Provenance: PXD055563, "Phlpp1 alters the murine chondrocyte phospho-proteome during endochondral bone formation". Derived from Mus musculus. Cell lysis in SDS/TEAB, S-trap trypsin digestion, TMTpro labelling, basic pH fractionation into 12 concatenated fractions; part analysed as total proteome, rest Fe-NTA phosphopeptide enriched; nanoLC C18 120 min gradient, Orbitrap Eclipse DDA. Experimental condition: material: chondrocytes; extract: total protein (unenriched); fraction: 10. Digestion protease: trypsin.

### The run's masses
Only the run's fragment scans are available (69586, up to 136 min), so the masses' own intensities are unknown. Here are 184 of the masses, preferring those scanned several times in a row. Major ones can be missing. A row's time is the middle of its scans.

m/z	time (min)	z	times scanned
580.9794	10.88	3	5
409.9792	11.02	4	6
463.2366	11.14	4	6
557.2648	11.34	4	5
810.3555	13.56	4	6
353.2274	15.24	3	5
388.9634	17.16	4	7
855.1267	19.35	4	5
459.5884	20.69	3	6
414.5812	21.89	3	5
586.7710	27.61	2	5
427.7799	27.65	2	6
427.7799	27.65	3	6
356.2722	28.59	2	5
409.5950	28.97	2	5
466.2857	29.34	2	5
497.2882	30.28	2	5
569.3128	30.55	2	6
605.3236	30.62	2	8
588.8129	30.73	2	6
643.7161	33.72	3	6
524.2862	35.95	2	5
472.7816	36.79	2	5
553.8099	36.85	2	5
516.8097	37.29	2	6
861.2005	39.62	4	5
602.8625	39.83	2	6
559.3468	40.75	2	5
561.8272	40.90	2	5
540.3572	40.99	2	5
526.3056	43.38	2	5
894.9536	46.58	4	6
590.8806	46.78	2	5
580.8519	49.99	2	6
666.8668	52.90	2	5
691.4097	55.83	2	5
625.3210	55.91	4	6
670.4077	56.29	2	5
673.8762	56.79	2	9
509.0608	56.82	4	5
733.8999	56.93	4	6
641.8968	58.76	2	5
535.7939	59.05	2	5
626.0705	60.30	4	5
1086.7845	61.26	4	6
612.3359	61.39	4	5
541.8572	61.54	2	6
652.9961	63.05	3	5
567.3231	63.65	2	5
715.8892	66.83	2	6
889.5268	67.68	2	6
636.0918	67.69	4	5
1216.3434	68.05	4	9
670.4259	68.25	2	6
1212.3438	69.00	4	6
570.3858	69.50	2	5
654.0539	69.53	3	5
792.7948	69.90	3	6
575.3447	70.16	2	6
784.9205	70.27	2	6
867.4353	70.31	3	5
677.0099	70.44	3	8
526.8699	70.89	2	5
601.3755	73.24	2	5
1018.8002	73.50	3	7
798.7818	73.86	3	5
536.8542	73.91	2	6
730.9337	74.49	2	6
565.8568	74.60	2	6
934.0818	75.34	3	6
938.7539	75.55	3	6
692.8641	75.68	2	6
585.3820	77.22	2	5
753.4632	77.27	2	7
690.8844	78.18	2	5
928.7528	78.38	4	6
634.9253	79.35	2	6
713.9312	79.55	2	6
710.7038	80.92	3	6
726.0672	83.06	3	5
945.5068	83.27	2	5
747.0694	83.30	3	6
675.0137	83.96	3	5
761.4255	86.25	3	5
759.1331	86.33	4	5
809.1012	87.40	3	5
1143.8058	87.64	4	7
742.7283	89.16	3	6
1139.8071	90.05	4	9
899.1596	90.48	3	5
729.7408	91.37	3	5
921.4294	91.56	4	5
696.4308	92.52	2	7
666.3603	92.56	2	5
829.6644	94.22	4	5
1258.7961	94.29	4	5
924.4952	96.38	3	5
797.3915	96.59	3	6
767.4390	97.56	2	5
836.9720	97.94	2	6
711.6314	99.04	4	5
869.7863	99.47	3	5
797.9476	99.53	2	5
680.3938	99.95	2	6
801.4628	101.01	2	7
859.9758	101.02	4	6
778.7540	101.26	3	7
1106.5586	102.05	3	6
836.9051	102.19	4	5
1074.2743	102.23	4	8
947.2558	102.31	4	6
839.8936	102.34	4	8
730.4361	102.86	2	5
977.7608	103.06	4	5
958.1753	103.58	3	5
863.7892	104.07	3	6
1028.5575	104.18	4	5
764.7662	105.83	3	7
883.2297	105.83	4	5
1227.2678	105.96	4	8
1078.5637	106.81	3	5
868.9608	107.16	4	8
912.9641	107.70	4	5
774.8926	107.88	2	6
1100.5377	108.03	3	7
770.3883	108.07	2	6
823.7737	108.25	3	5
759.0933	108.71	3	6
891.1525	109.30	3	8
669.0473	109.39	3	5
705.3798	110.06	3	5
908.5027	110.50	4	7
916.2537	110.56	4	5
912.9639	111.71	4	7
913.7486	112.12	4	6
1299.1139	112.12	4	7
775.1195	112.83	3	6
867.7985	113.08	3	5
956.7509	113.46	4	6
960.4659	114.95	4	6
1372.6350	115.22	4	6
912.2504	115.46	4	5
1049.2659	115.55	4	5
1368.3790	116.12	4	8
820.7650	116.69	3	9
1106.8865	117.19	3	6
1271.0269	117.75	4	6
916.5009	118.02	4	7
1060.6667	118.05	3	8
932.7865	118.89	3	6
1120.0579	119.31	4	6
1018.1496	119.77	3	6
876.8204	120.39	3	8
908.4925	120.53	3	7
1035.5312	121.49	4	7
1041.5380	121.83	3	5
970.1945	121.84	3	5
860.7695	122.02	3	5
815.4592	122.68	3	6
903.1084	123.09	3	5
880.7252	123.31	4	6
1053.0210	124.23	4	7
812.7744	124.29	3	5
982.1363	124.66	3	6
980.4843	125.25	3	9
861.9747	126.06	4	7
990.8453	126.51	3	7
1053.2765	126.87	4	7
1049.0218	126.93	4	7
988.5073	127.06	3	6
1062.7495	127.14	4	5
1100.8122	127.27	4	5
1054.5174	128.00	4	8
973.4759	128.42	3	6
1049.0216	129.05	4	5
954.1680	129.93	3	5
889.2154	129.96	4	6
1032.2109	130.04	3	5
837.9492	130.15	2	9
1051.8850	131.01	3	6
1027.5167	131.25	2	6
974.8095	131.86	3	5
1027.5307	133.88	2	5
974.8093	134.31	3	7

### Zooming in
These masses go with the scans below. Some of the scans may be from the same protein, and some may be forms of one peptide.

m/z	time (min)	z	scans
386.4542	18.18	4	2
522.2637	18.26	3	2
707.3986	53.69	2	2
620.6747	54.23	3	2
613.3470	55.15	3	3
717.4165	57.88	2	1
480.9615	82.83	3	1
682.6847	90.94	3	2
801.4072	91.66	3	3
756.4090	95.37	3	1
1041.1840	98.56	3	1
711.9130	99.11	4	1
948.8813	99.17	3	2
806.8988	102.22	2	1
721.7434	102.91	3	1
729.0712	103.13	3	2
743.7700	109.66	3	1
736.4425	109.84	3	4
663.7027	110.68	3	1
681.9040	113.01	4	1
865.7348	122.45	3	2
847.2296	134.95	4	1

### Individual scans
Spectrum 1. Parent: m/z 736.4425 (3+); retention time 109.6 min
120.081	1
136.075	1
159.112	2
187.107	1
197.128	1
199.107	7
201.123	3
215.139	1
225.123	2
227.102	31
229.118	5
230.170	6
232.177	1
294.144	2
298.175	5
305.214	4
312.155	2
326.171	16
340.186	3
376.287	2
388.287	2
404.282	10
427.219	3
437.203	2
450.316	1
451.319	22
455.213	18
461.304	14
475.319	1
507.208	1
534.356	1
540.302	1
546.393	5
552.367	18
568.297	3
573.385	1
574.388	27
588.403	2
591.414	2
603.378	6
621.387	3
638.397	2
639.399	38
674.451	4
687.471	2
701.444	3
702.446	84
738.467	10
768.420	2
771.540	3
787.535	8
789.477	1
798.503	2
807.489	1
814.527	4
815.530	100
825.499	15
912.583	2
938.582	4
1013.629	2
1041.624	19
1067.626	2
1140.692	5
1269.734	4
Top candidate: [TMTpro]-VGIQLPEVELSVSTK[TMTpro]
Reliability: 0.99
Protein: AHNAK nucleoprotein (Ahnak, E9Q616)
Assignments: [(815.53, "b5"), (702.45, "b4"), (639.40, "y3"), (227.10, "internal PE"), (574.39, "b3"), (451.32, "y1"), (1041.62, "b7"), (455.21, "internal PEVE"), (552.37, "y2"), (326.17, "internal PEV"), (825.50, "y5"), (461.30, "b2"), (738.47, "y4"), (404.28, "b1"), (787.54, "a5"), (199.11, "internal PE-CO"), (229.12, "internal EV"), (1140.69, "b8"), (546.39, "a3"), (305.21, "cleaved tag"), (938.58, "y6"), (1269.73, "b9"), (674.45, "a4"), (568.30, "internal PEVEL"), (621.39, "y3-H2O"), (201.12, "internal LS"), (340.19, "internal LPE"), (1067.63, "y7"), (159.11, "internal SV-CO"), (798.50, "b5-NH3"), (376.29, "a1"), (912.58, "b6"), (1013.63, "a7"), (534.36, "y2-H2O"), (187.11, "internal SV"), (807.49, "y5-H2O")]

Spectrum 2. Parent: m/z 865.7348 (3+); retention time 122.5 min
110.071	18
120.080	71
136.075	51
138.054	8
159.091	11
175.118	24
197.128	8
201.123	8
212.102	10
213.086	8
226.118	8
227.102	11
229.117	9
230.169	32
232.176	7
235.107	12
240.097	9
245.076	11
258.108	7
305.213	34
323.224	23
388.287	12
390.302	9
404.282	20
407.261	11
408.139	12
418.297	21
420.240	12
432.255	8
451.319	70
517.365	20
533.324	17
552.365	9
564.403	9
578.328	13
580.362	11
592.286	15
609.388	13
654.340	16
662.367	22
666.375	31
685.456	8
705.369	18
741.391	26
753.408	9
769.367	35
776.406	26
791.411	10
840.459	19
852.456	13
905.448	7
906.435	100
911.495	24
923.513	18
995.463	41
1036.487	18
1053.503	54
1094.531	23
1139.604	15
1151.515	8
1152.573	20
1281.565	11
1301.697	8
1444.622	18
Top candidate: [TMTpro]-DLEEDFVYEDMEALC[Carbamidomethyl]GSLR
Reliability: 0.99
Protein: Interferon-related developmental regulator 2 (Ifrd2, Q9D8U0)
Assignments: [(906.44, "b5"), (120.08, "imm. F"), (1053.50, "b6"), (136.08, "imm. Y"), (305.21, "cleaved tag"), (776.41, "y7"), (175.12, "y1"), (662.37, "b3"), (1152.57, "b7"), (1036.49, "y9"), (705.37, "y6"), (533.32, "b2"), (592.29, "y5"), (420.24, "b1"), (408.14, "internal YED"), (791.41, "b4"), (432.26, "y4"), (1151.52, "y10"), (905.45, "y8")]

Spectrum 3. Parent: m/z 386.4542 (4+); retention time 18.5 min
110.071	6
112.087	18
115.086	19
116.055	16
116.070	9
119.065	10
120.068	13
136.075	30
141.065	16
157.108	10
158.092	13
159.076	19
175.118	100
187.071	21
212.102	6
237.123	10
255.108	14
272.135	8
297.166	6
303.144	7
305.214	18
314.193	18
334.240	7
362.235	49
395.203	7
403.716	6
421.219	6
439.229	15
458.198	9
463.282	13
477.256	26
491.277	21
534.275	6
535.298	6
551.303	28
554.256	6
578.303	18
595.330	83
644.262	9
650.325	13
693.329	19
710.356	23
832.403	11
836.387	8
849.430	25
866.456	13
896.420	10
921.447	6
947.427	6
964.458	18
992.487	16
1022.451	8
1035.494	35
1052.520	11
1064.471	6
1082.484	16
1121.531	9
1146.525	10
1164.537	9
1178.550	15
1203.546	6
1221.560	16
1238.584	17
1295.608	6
Top candidate: [TMTpro]-GEADRDTYRR
Reliability: 0.99
Protein: Small ribosomal subunit protein eS10 (Rps10, P63325)
Assignments: [(175.12, "y1"), (595.33, "y4"), (362.24, "b1"), (1035.49, "y8-NH3"), (136.08, "imm. Y"), (477.26, "y3-NH3"), (849.43, "y6-NH3"), (710.36, "y5"), (491.28, "b2"), (187.07, "internal AD"), (159.08, "internal AD-CO"), (693.33, "y5-NH3"), (112.09, "imm. R-NH3"), (578.30, "y4-NH3"), (305.21, "cleaved tag"), (964.46, "y7-NH3"), (314.19, "y2-NH3"), (866.46, "y6"), (463.28, "a2"), (158.09, "y1-NH3"), (1052.52, "y8"), (157.11, "y1-H2O"), (458.20, "internal ADRD"), (1164.54, "y9-NH3"), (272.14, "internal DR"), (334.24, "a1"), (421.22, "internal TYR")]

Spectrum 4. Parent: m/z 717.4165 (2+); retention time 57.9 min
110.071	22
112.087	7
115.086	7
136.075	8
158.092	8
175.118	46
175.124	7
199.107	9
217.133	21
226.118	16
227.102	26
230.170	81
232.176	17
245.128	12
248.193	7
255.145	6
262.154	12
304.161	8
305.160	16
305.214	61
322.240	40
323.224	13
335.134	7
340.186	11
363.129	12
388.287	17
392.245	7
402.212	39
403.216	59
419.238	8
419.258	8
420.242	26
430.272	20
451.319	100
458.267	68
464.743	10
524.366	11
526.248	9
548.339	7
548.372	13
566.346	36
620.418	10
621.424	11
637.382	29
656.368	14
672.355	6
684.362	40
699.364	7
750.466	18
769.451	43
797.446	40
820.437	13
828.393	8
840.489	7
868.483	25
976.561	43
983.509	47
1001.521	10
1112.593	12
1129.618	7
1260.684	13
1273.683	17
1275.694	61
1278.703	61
Top candidate: [TMTpro]-H[Oxidation]PELADK[TMTpro]
Reliability: 0.90
Protein: Small ribosomal subunit protein eS10 (Rps10, P63325)
Assignments: [(451.32, "y1"), (458.27, "b1"), (305.21, "cleaved tag"), (983.51, "b6"), (769.45, "a4"), (976.56, "y6"), (797.45, "b4"), (684.36, "b3"), (566.35, "y2"), (637.38, "y3"), (868.48, "b5"), (110.07, "imm. H"), (430.27, "a1"), (750.47, "y4"), (656.37, "a3"), (340.19, "internal PEL"), (526.25, "internal PELAD"), (840.49, "a5"), (548.34, "y2-H2O")]

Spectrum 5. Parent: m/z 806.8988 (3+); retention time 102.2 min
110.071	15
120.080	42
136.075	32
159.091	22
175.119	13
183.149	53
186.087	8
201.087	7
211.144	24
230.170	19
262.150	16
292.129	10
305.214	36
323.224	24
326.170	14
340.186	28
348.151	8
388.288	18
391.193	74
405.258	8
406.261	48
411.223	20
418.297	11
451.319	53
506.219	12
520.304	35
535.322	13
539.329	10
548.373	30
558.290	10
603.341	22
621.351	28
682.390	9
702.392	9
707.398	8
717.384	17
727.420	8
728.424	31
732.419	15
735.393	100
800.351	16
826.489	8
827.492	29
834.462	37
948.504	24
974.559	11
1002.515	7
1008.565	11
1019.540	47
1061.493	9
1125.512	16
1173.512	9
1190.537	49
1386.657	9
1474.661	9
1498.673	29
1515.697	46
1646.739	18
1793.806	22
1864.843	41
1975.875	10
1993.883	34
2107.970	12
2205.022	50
Top candidate: no peptide assigned

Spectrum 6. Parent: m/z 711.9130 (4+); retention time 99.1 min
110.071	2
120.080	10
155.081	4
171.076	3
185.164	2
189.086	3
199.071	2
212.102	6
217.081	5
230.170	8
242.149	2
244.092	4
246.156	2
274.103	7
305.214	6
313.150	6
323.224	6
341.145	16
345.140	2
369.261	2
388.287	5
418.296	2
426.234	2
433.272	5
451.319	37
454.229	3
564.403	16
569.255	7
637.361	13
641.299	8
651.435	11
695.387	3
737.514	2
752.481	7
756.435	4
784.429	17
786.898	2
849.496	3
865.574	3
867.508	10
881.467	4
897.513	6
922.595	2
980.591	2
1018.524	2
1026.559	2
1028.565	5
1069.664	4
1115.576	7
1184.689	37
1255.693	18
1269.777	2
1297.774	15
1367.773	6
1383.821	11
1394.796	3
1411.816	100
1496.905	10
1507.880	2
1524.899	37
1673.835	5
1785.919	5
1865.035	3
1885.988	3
Top candidate: [TMTpro]-K[TMTpro]QGFDLNIPGGEIDTSLK[TMTpro]
Reliability: 0.99
Protein: AHNAK nucleoprotein (Ahnak, E9Q616)
Assignments: [(1411.82, "b7"), (451.32, "y1"), (1524.90, "b8"), (1184.69, "b5"), (564.40, "y2"), (341.15, "internal PGGE"), (1297.77, "b6"), (1383.82, "a7"), (651.44, "y3"), (1496.91, "a8"), (867.51, "y5"), (120.08, "imm. F"), (569.26, "internal PGGEID"), (752.48, "y4"), (305.21, "cleaved tag"), (212.10, "internal PGG"), (217.08, "internal DT"), (1069.66, "b4"), (244.09, "internal GGE"), (155.08, "internal PG"), (454.23, "internal PGGEI"), (171.08, "internal TS-H2O"), (865.57, "b2"), (849.50, "y5-H2O"), (1865.04, "b12"), (1394.80, "b7-NH3"), (189.09, "internal TS"), (922.60, "b3"), (369.26, "b1++"), (737.51, "b1"), (1507.88, "b8-NH3"), (1269.78, "a6"), (980.59, "y6"), (199.07, "internal DT-H2O")]

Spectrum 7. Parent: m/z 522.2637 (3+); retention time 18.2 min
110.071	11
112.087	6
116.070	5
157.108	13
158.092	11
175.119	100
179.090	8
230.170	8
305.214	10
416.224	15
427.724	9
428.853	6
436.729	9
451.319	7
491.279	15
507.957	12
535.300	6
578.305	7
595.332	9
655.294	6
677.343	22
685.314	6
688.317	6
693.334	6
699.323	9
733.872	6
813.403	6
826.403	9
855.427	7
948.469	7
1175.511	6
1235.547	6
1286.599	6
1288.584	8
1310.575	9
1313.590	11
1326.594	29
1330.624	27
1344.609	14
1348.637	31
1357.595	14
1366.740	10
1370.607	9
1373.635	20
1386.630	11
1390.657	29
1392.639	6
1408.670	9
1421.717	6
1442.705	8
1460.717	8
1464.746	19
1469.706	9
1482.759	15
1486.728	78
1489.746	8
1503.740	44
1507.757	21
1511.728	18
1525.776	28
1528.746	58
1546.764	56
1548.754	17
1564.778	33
Relative to scan 3, this peptide measures about 21.98 Da heavier. Recurring here: scan 3's b2, y1 and y4.
Top candidate: [TMTpro]-GEADRDTYRR with a sodium ion in place of a proton (+21.982 Da); the site is not settled
Reliability: 0.90
Protein: Small ribosomal subunit protein eS10 (Rps10, P63325)
Assignments: [(175.12, "y1"), (1564.78, "precursor"), (1390.66, "b9"), (1373.64, "b9-NH3"), (491.28, "b2"), (157.11, "y1-H2O"), (158.09, "y1-NH3"), (305.21, "cleaved tag"), (699.32, "b4"), (595.33, "y4"), (578.31, "y4-NH3"), (855.43, "b5"), (112.09, "imm. R-NH3"), (693.33, "y5-NH3")]

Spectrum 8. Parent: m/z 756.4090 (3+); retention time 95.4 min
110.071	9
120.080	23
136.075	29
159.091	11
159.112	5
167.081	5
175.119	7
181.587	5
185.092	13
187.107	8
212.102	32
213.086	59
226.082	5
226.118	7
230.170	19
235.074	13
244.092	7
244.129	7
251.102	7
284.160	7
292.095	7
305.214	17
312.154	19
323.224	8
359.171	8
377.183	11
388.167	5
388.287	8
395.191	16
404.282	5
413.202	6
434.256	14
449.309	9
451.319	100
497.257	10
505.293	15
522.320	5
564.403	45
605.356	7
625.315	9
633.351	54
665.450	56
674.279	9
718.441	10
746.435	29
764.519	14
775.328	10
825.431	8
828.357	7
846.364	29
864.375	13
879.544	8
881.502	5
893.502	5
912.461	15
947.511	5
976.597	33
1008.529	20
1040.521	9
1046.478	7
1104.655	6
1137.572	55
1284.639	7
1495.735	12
Top candidate: M[Oxidation]SGIDATTALSVGAPDVTLK[TMTpro]
Reliability: 0.99
Protein: AHNAK nucleoprotein (Ahnak, E9Q616)
Assignments: [(451.32, "y1"), (665.45, "y3"), (564.40, "y2"), (976.60, "y6"), (846.36, "b9-H2O"), (312.15, "internal PDV"), (305.21, "cleaved tag"), (764.52, "y4"), (235.07, "b2"), (864.38, "b9"), (775.33, "b8-H2O"), (674.28, "b7-H2O"), (879.54, "y5"), (1046.48, "b11-H2O"), (226.12, "internal GAP"), (244.13, "internal SVG"), (292.10, "b3"), (1104.66, "y8"), (413.20, "internal PDVT")]

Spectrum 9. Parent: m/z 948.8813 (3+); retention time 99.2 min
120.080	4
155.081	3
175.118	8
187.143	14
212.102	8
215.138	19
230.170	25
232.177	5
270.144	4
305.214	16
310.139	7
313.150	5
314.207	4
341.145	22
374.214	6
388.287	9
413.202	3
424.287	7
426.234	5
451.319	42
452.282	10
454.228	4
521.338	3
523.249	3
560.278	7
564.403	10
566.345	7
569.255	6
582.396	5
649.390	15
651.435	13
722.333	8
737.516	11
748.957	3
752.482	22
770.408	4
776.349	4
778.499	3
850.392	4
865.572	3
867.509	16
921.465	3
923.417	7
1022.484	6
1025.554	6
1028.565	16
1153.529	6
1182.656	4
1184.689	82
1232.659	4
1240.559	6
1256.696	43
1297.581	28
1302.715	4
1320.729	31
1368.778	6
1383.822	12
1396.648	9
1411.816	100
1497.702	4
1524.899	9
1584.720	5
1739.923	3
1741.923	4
Same neutral mass as scan 6, in a different charge state and at about the same time. Shared peaks include that scan's b5, b7, b8, y1, y2, y3, y4 and y5.
Top candidate: [TMTpro]-K[TMTpro]QGFDLNIPGGEIDTSLK[TMTpro]
Reliability: 0.99
Protein: AHNAK nucleoprotein (Ahnak, E9Q616)
Assignments: [(1411.82, "b7"), (1184.69, "b5"), (451.32, "y1"), (1320.73, "y10"), (752.48, "y4"), (341.15, "internal PGGE"), (305.21, "cleaved tag"), (867.51, "y5"), (649.39, "b6++"), (651.44, "y3"), (1383.82, "a7"), (737.52, "b1"), (564.40, "y2"), (1524.90, "b8"), (212.10, "internal PGG"), (424.29, "b2-H2O++"), (569.26, "internal PGGEID"), (120.08, "imm. F"), (454.23, "internal PGGEI"), (1302.72, "y10-H2O"), (155.08, "internal PG"), (865.57, "b2")]

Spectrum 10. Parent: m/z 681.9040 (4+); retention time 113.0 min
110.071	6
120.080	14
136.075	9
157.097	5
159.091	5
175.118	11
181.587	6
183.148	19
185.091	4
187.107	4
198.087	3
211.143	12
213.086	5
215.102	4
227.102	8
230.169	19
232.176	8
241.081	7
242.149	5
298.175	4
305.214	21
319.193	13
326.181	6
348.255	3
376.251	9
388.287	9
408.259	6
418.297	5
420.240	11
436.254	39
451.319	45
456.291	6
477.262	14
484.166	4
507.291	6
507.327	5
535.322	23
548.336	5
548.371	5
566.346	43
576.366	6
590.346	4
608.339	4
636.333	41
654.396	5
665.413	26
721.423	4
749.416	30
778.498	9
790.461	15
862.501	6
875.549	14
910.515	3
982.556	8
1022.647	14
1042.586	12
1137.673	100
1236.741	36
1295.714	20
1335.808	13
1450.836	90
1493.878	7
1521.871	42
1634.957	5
Top candidate: [TMTpro]-DGLK[TMTpro]DVVDALQSPLVDK[TMTpro]
Reliability: 0.99
Protein: Acyl-coenzyme A thioesterase 1 (Acot1, O55137)
Assignments: [(1137.67, "b5"), (1450.84, "b8"), (451.32, "y1"), (566.35, "y2"), (1521.87, "b9"), (1236.74, "b6"), (665.41, "y3"), (305.21, "cleaved tag"), (183.15, "internal PL-CO"), (875.55, "y5"), (1022.65, "b4"), (477.26, "b2"), (1335.81, "b7"), (211.14, "internal PL"), (420.24, "b1"), (778.50, "y4"), (1493.88, "a9"), (242.15, "internal LQ"), (1634.96, "b10"), (548.34, "y2-H2O"), (157.10, "internal SP-CO"), (590.35, "b3"), (215.10, "internal DV"), (187.11, "internal DV-CO"), (185.09, "internal SP"), (298.18, "internal SPL")]

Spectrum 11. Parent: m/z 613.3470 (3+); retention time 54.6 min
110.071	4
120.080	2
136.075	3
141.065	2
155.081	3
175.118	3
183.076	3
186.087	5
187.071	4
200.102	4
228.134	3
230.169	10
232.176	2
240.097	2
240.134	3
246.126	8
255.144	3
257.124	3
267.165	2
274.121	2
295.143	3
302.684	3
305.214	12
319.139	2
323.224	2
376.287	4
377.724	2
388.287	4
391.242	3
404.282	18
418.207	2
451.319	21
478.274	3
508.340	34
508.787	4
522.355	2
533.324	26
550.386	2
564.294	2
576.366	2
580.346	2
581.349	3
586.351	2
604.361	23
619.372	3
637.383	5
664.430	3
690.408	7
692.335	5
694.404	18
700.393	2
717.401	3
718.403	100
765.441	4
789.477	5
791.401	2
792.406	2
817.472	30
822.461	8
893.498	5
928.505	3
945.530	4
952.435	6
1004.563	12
Top candidate: [TMTpro]-VEANVQAGAGEGK[TMTpro]
Reliability: 0.99
Protein: AHNAK nucleoprotein (Ahnak, E9Q616)
Assignments: [(718.40, "b4"), (508.34, "y2"), (817.47, "b5"), (533.32, "b2"), (604.36, "b3"), (451.32, "y1"), (404.28, "b1"), (694.40, "y4"), (305.21, "cleaved tag"), (822.46, "y6"), (690.41, "a4"), (637.38, "y3"), (789.48, "a5"), (893.50, "y7"), (186.09, "internal AN"), (945.53, "b6"), (376.29, "a1"), (765.44, "y5"), (200.10, "internal QA"), (187.07, "internal GE"), (228.13, "internal VQ"), (928.51, "b6-NH3"), (619.37, "y3-H2O"), (257.12, "internal QAG"), (700.39, "b4-H2O"), (586.35, "b3-H2O"), (576.37, "a3")]

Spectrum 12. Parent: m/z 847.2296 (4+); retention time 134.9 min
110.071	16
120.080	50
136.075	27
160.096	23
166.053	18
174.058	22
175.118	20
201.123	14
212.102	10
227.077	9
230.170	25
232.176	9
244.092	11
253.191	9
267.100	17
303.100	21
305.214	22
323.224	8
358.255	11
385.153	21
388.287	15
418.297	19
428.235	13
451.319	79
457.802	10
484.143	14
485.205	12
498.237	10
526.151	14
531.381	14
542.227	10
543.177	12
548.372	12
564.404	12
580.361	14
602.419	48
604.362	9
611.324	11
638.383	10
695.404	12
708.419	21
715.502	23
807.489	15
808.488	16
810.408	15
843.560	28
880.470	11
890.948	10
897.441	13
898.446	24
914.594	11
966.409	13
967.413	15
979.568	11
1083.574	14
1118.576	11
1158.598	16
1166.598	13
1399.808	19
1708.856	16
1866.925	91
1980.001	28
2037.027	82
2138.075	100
Top candidate: [TMTpro]-LLALQAEENLGM[Oxidation]VMIFTLVTAVQEK[TMTpro]
Reliability: 0.50
Other contenders: [TMTpro]-LLALQAEENLGMVM[Oxidation]IFTLVTAVQEK[TMTpro] [0.50]
Positional isomers that this scan does not fully resolve.
Protein: RWD domain-containing protein 1 (Rwdd1, Q9CQK7)
Assignments (top candidate): [(451.32, "y1"), (120.08, "imm. F"), (602.42, "b3"), (843.56, "b5"), (715.50, "b4"), (305.21, "cleaved tag"), (708.42, "y3"), (418.30, "b1"), (1399.81, "b10"), (807.49, "y4"), (531.38, "b2"), (580.36, "y2"), (914.59, "b6"), (979.57, "y6")]

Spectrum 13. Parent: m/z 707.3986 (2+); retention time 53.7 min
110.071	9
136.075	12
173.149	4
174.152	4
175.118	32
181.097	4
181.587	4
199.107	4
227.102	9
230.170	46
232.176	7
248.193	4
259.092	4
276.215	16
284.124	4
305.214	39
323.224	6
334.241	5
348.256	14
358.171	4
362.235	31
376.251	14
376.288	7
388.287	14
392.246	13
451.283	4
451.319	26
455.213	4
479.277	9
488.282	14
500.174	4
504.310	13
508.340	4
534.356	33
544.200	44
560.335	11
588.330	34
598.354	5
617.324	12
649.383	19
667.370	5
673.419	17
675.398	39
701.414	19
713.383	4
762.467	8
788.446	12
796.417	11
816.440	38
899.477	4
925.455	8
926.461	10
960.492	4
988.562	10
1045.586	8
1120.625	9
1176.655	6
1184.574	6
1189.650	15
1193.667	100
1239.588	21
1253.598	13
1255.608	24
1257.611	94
Top candidate: [TMTpro]-GPEIDM[Oxidation]K[TMTpro]
Reliability: 0.99
Protein: AHNAK nucleoprotein (Ahnak, E9Q616)
Assignments: [(675.40, "precursor-CH4SO++"), (305.21, "cleaved tag"), (816.44, "b5"), (588.33, "b3"), (534.36, "y2-CH4SO"), (362.24, "b1"), (451.32, "y1"), (649.38, "y3-CH4SO"), (701.41, "b4"), (673.42, "a4"), (788.45, "a5"), (560.34, "a3"), (988.56, "y6-CH4SO"), (762.47, "y4-CH4SO"), (334.24, "a1"), (598.35, "y2"), (899.48, "b6-CH4SO"), (713.38, "y3")]

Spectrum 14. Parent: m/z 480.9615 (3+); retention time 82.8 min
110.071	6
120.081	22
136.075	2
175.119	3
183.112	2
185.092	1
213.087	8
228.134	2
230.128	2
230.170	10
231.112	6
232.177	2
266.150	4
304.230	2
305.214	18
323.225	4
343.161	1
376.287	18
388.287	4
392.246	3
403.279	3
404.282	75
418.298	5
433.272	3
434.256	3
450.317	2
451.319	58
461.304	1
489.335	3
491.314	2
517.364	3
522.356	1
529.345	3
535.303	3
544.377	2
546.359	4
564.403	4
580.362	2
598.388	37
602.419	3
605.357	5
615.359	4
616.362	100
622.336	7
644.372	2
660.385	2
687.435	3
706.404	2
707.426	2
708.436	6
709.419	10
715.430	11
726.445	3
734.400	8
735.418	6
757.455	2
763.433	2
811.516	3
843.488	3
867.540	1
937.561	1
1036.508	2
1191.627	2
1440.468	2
Top candidate: [TMTpro]-VPDVQFK[TMTpro]
Reliability: 0.95
Protein: AHNAK nucleoprotein (Ahnak, E9Q616)
Assignments: [(616.36, "b3"), (404.28, "b1"), (451.32, "y1"), (598.39, "y2"), (120.08, "imm. F"), (305.21, "cleaved tag"), (376.29, "a1"), (715.43, "b4"), (709.42, "y3-NH3"), (213.09, "internal PD"), (708.44, "y3-H2O"), (726.45, "y3"), (687.44, "a4"), (843.49, "b5"), (228.13, "internal VQ"), (185.09, "internal PD-CO"), (343.16, "internal DVQ")]

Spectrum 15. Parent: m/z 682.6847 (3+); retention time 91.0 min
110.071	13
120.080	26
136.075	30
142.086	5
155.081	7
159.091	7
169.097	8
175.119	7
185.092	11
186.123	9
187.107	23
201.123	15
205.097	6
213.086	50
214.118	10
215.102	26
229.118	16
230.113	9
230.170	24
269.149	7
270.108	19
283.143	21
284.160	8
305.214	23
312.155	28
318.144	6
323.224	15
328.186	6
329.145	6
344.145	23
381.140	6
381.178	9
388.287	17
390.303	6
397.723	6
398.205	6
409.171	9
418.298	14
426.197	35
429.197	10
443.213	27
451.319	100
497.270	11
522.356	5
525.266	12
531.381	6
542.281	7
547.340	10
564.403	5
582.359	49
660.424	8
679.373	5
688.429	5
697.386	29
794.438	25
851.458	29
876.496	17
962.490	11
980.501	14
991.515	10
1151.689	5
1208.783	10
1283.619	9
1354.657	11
Top candidate: VDIDVPDVNVEGPDMK[TMTpro]
Reliability: 0.99
Protein: AHNAK nucleoprotein (Ahnak, E9Q616)
Assignments: [(451.32, "y1"), (582.36, "y2"), (426.20, "internal PDVN"), (851.46, "y5"), (697.39, "y3"), (312.16, "internal DVP"), (443.21, "b4"), (215.10, "b2"), (794.44, "y4"), (344.15, "internal DID"), (187.11, "a2"), (305.21, "cleaved tag"), (270.11, "internal GPD"), (980.50, "y6"), (525.27, "internal PDVNV"), (962.49, "y6-H2O"), (542.28, "b5"), (328.19, "b3"), (329.15, "internal DVN"), (397.72, "y4++"), (679.37, "y3-H2O")]

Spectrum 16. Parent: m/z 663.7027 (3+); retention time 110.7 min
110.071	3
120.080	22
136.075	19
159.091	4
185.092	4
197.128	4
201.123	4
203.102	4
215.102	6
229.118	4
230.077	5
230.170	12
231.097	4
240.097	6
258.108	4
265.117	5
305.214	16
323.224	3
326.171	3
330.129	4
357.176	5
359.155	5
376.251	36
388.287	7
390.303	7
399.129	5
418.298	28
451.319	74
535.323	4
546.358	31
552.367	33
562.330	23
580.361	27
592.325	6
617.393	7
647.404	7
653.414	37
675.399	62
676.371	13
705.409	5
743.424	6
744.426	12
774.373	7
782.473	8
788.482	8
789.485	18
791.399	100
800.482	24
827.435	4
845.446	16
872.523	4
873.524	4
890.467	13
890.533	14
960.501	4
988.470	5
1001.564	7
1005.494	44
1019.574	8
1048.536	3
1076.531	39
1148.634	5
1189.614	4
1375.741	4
Top candidate: [TMTpro]-AWNDVDALFTTK[TMTpro]
Reliability: 0.99
Protein: Spermatogenesis-defective protein 39 homolog (Vipas39, Q8BGQ1)
Assignments: [(791.40, "b4"), (451.32, "y1"), (1005.49, "b6"), (1076.53, "b7"), (653.41, "y3"), (376.25, "b1"), (552.37, "y2"), (800.48, "y4"), (562.33, "b2"), (120.08, "imm. F"), (305.21, "cleaved tag"), (676.37, "b3"), (890.47, "b5"), (782.47, "y4-H2O"), (774.37, "b4-NH3"), (215.10, "internal DV"), (988.47, "b6-NH3"), (230.08, "internal ND"), (1189.61, "b8"), (159.09, "imm. W"), (330.13, "internal DVD"), (185.09, "internal TT-H2O"), (203.10, "internal TT"), (1048.54, "a7")]

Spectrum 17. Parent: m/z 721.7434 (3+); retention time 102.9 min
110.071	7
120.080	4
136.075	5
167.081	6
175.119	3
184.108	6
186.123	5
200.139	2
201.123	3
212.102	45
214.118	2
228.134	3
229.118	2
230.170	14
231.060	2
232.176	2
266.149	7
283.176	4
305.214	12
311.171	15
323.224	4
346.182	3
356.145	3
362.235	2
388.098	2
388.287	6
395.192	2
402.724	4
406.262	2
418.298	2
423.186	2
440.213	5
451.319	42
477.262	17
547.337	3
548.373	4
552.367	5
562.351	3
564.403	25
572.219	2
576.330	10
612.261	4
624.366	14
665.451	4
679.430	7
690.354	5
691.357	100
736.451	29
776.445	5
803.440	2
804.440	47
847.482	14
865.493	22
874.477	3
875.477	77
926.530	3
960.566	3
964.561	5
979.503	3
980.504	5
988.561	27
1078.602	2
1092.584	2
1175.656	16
Top candidate: [TMTpro]-GDVDLALPNVEGDLK[TMTpro]
Reliability: 0.99
Protein: AHNAK nucleoprotein (Ahnak, E9Q616)
Assignments: [(691.36, "b4"), (875.48, "b6"), (804.44, "b5"), (212.10, "internal PN"), (451.32, "y1"), (736.45, "y4"), (988.56, "b7"), (564.40, "y2"), (865.49, "y5"), (477.26, "b2"), (1175.66, "y8"), (311.17, "internal PNV"), (847.48, "y5-H2O"), (305.21, "cleaved tag"), (576.33, "b3"), (679.43, "y3"), (184.11, "internal PN-CO"), (776.45, "a5"), (964.56, "y6"), (440.21, "internal PNVE"), (186.12, "internal NV-CO"), (612.26, "internal PNVEGD"), (201.12, "internal DL-CO"), (960.57, "a7"), (362.24, "b1"), (1078.60, "y7"), (214.12, "internal NV"), (229.12, "internal DL")]

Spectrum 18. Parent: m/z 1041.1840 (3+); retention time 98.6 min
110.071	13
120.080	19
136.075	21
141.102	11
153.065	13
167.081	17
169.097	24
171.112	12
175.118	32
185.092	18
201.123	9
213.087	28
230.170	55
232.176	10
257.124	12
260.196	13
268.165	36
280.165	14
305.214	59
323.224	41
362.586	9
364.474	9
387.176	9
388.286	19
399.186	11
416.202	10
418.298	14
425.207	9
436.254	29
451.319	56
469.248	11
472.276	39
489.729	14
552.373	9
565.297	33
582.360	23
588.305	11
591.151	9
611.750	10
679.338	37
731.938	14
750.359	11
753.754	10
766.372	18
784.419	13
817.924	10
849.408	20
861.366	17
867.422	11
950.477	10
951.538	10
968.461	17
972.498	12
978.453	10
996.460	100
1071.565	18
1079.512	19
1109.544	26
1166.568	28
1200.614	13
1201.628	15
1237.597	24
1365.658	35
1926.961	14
Top candidate: [TMTpro]-MEGGSTEIGAQMPSLEGGLSTSDMK[TMTpro]
Reliability: 0.99
Protein: AHNAK nucleoprotein (Ahnak, E9Q616)
Assignments: [(996.46, "b7"), (305.21, "cleaved tag"), (451.32, "y1"), (679.34, "b4"), (1365.66, "b11"), (565.30, "b2"), (436.25, "b1"), (1166.57, "b9"), (1109.54, "b8"), (1237.60, "b10"), (582.36, "y2"), (849.41, "b6-H2O"), (766.37, "b5"), (968.46, "a7"), (784.42, "y4"), (257.12, "internal GAQ"), (972.50, "y6"), (867.42, "b6"), (978.45, "b7-H2O")]

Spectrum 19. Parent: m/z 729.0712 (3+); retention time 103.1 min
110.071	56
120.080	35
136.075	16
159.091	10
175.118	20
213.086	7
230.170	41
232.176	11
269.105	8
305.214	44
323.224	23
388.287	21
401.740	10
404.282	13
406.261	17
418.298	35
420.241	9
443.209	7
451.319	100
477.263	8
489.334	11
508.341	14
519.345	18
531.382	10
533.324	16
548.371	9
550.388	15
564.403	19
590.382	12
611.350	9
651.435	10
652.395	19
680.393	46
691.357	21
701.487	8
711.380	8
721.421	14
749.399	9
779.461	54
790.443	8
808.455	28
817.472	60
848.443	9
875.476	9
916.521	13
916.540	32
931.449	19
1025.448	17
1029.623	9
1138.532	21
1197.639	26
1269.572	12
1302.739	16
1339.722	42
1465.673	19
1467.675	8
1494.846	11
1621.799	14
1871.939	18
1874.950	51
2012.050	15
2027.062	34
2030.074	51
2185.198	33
Top candidate: [TMTpro]-GDVDLALPNVEGDLK[TMTpro] with a sodium ion in place of a proton (+21.982 Da); the site is not settled
Reliability: 0.40
Protein: AHNAK nucleoprotein (Ahnak, E9Q616), if the peptide is right
Assignments: [(451.32, "y1"), (305.21, "cleaved tag"), (2185.20, "precursor"), (1197.64, "y8"), (691.36, "b4"), (564.40, "y2"), (1621.80, "b13"), (1494.85, "y11"), (875.48, "b6"), (477.26, "b2")]

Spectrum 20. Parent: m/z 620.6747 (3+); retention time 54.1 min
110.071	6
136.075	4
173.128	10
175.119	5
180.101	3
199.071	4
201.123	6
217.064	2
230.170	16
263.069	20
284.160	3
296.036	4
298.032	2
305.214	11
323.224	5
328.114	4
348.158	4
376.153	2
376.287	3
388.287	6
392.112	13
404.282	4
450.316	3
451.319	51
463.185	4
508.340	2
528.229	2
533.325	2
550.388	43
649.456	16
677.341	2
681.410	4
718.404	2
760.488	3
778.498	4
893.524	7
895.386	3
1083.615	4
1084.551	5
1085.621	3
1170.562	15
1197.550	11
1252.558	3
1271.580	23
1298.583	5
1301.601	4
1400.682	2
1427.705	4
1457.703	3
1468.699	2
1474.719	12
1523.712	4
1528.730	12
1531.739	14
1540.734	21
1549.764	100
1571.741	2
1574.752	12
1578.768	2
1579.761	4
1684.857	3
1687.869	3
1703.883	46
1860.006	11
Top candidate: none found

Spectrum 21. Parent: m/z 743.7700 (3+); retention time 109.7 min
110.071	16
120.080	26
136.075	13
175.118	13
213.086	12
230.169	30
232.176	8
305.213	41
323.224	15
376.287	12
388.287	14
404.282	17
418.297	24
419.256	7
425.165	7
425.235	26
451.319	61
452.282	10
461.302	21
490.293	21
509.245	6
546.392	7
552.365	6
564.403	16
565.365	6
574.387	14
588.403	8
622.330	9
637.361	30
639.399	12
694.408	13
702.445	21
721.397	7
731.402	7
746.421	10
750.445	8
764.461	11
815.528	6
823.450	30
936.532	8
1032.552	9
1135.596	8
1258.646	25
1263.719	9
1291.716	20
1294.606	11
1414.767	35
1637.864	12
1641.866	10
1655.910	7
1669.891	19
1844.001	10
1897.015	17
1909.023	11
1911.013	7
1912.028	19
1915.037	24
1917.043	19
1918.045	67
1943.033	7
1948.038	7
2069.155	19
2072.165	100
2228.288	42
Against scan 1, the neutral mass is about 21.98 Da heavier. The peaks in common include that scan's b1, b2, b3, b4, b5, y1, y2 and y3. Shifted by that mass: that scan's b9 to 1291.72.
Top candidate: [TMTpro]-VGIQLPEVELSVSTK[TMTpro] + a sodium ion in place of a proton (+21.982 Da) (site open)
Reliability: 0.90
Protein: AHNAK nucleoprotein (Ahnak, E9Q616)
Assignments: [(451.32, "y1"), (305.21, "cleaved tag"), (1414.77, "y10"), (702.45, "b4"), (461.30, "b2"), (1291.72, "b9"), (404.28, "b1"), (574.39, "b3"), (376.29, "a1"), (639.40, "y3"), (452.28, "internal IQLP"), (1263.72, "a9"), (1655.91, "y12"), (546.39, "a3"), (552.37, "y2"), (815.53, "b5")]

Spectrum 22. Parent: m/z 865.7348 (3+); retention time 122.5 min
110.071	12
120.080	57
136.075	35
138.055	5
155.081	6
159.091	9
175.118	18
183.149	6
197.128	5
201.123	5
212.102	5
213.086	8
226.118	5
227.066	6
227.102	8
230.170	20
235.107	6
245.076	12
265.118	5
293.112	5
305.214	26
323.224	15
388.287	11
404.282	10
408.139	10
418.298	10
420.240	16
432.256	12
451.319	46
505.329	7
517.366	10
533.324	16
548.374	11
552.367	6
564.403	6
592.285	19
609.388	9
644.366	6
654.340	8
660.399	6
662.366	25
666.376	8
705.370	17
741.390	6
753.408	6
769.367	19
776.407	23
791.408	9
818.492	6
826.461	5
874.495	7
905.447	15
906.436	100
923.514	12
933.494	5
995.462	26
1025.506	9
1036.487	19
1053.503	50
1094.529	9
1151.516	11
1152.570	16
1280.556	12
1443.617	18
The same precursor as scan 2 and at about the same time. Shared peaks include that scan's y1, y4, y5, y6, y7, y8, y9 and y10.
Top candidate: [TMTpro]-DLEEDFVYEDMEALC[Carbamidomethyl]GSLR
Reliability: 0.99
Protein: Interferon-related developmental regulator 2 (Ifrd2, Q9D8U0)
Assignments: [(906.44, "b5"), (120.08, "imm. F"), (1053.50, "b6"), (136.08, "imm. Y"), (305.21, "cleaved tag"), (662.37, "b3"), (776.41, "y7"), (592.29, "y5"), (1036.49, "y9"), (1443.62, "y12"), (175.12, "y1"), (705.37, "y6"), (420.24, "b1"), (533.32, "b2"), (1152.57, "b7"), (905.45, "y8"), (245.08, "internal ED"), (432.26, "y4"), (1280.56, "y11"), (1151.52, "y10"), (408.14, "internal YED"), (791.41, "b4"), (1025.51, "a6"), (505.33, "a2"), (227.07, "internal ED-H2O"), (293.11, "internal YE"), (265.12, "internal YE-CO"), (201.12, "internal SL")]

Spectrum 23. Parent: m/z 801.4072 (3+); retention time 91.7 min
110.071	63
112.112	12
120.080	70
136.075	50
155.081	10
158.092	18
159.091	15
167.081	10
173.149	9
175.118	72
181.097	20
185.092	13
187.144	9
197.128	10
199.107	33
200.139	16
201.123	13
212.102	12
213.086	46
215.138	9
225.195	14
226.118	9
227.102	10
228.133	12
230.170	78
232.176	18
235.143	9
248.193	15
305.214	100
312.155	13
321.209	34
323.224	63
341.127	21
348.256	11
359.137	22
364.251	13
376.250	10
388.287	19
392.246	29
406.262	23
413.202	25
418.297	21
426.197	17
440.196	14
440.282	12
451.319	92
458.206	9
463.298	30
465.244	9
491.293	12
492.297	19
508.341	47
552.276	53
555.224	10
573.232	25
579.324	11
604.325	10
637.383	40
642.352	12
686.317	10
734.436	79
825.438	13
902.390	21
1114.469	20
Top candidate: C[Carbamidomethyl]PTVDIDTPDVNIEVPEGK[TMTpro]
Reliability: 0.99
Protein: AHNAK nucleoprotein (Ahnak, E9Q616)
Assignments: [(305.21, "cleaved tag"), (451.32, "y1"), (734.44, "y4"), (508.34, "y2"), (637.38, "y3"), (573.23, "b5"), (413.20, "internal PTVD"), (359.14, "b3"), (341.13, "b3-H2O"), (902.39, "b8"), (1114.47, "b10"), (426.20, "internal PDVN"), (440.20, "b4-H2O"), (312.16, "internal PDV"), (555.22, "b5-H2O"), (686.32, "b6"), (458.21, "b4")]

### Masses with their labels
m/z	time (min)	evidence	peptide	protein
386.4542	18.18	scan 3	[TMTpro]-GEADRDTYRR	Rps10
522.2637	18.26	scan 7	[TMTpro]-GEADRDTYRR with a sodium ion in place of a proton (+21.982 Da); the site is not settled	Rps10
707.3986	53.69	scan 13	[TMTpro]-GPEIDM[Oxidation]K[TMTpro]	Ahnak
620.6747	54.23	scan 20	unknown	-
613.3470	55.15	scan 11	[TMTpro]-VEANVQAGAGEGK[TMTpro]	Ahnak
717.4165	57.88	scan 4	[TMTpro]-H[Oxidation]PELADK[TMTpro]	Rps10
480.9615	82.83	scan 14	[TMTpro]-VPDVQFK[TMTpro]	Ahnak
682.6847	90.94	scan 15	VDIDVPDVNVEGPDMK[TMTpro]	Ahnak
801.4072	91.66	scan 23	C[Carbamidomethyl]PTVDIDTPDVNIEVPEGK[TMTpro]	Ahnak
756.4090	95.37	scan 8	M[Oxidation]SGIDATTALSVGAPDVTLK[TMTpro]	Ahnak
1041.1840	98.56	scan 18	[TMTpro]-MEGGSTEIGAQMPSLEGGLSTSDMK[TMTpro]	Ahnak
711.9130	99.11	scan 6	[TMTpro]-K[TMTpro]QGFDLNIPGGEIDTSLK[TMTpro]	Ahnak
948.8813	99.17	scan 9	[TMTpro]-K[TMTpro]QGFDLNIPGGEIDTSLK[TMTpro]	Ahnak
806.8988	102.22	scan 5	unknown	-
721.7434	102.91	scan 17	[TMTpro]-GDVDLALPNVEGDLK[TMTpro]	Ahnak
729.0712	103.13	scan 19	[TMTpro]-GDVDLALPNVEGDLK[TMTpro] + a sodium ion in place of a proton (+21.982 Da) (site open) (only a guess)	Ahnak, if the peptide is right
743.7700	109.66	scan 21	[TMTpro]-VGIQLPEVELSVSTK[TMTpro] with a sodium ion in place of a proton (+21.982 Da); the site is not settled	Ahnak
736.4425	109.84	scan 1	[TMTpro]-VGIQLPEVELSVSTK[TMTpro]	Ahnak
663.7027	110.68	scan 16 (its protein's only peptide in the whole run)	[TMTpro]-AWNDVDALFTTK[TMTpro]	Vipas39 (rests on one peptide)
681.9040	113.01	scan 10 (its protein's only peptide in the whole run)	[TMTpro]-DGLK[TMTpro]DVVDALQSPLVDK[TMTpro]	Acot1 (rests on one peptide)
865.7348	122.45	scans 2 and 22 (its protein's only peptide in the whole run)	[TMTpro]-DLEEDFVYEDMEALC[Carbamidomethyl]GSLR	Ifrd2 (rests on one peptide)
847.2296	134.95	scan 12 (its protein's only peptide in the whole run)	[TMTpro]-LLALQAEENLGM[Oxidation]VMIFTLVTAVQEK[TMTpro] (site uncertain)	Rwdd1 (rests on one peptide)

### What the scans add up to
- Scans 1, 6, 8, 9, 11, 13, 14, 15, 17, 18, 21 and 23: 10 peptides of AHNAK nucleoprotein (Ahnak, E9Q616). These scans cover residues 4201-4219, 4253-4267, 4287-4293, 4594-4609, 4658-4664, 4819-4836, 5028-5052, 5127-5146, 5460-5472 and 5640-5654 of its 5656 residues. Scan 19 may belong here too.
- Scans 3, 4 and 7: 2 peptides of Small ribosomal subunit protein eS10 (Rps10, P63325). These scans cover residues 32-38 and 120-129 of its 165 residues.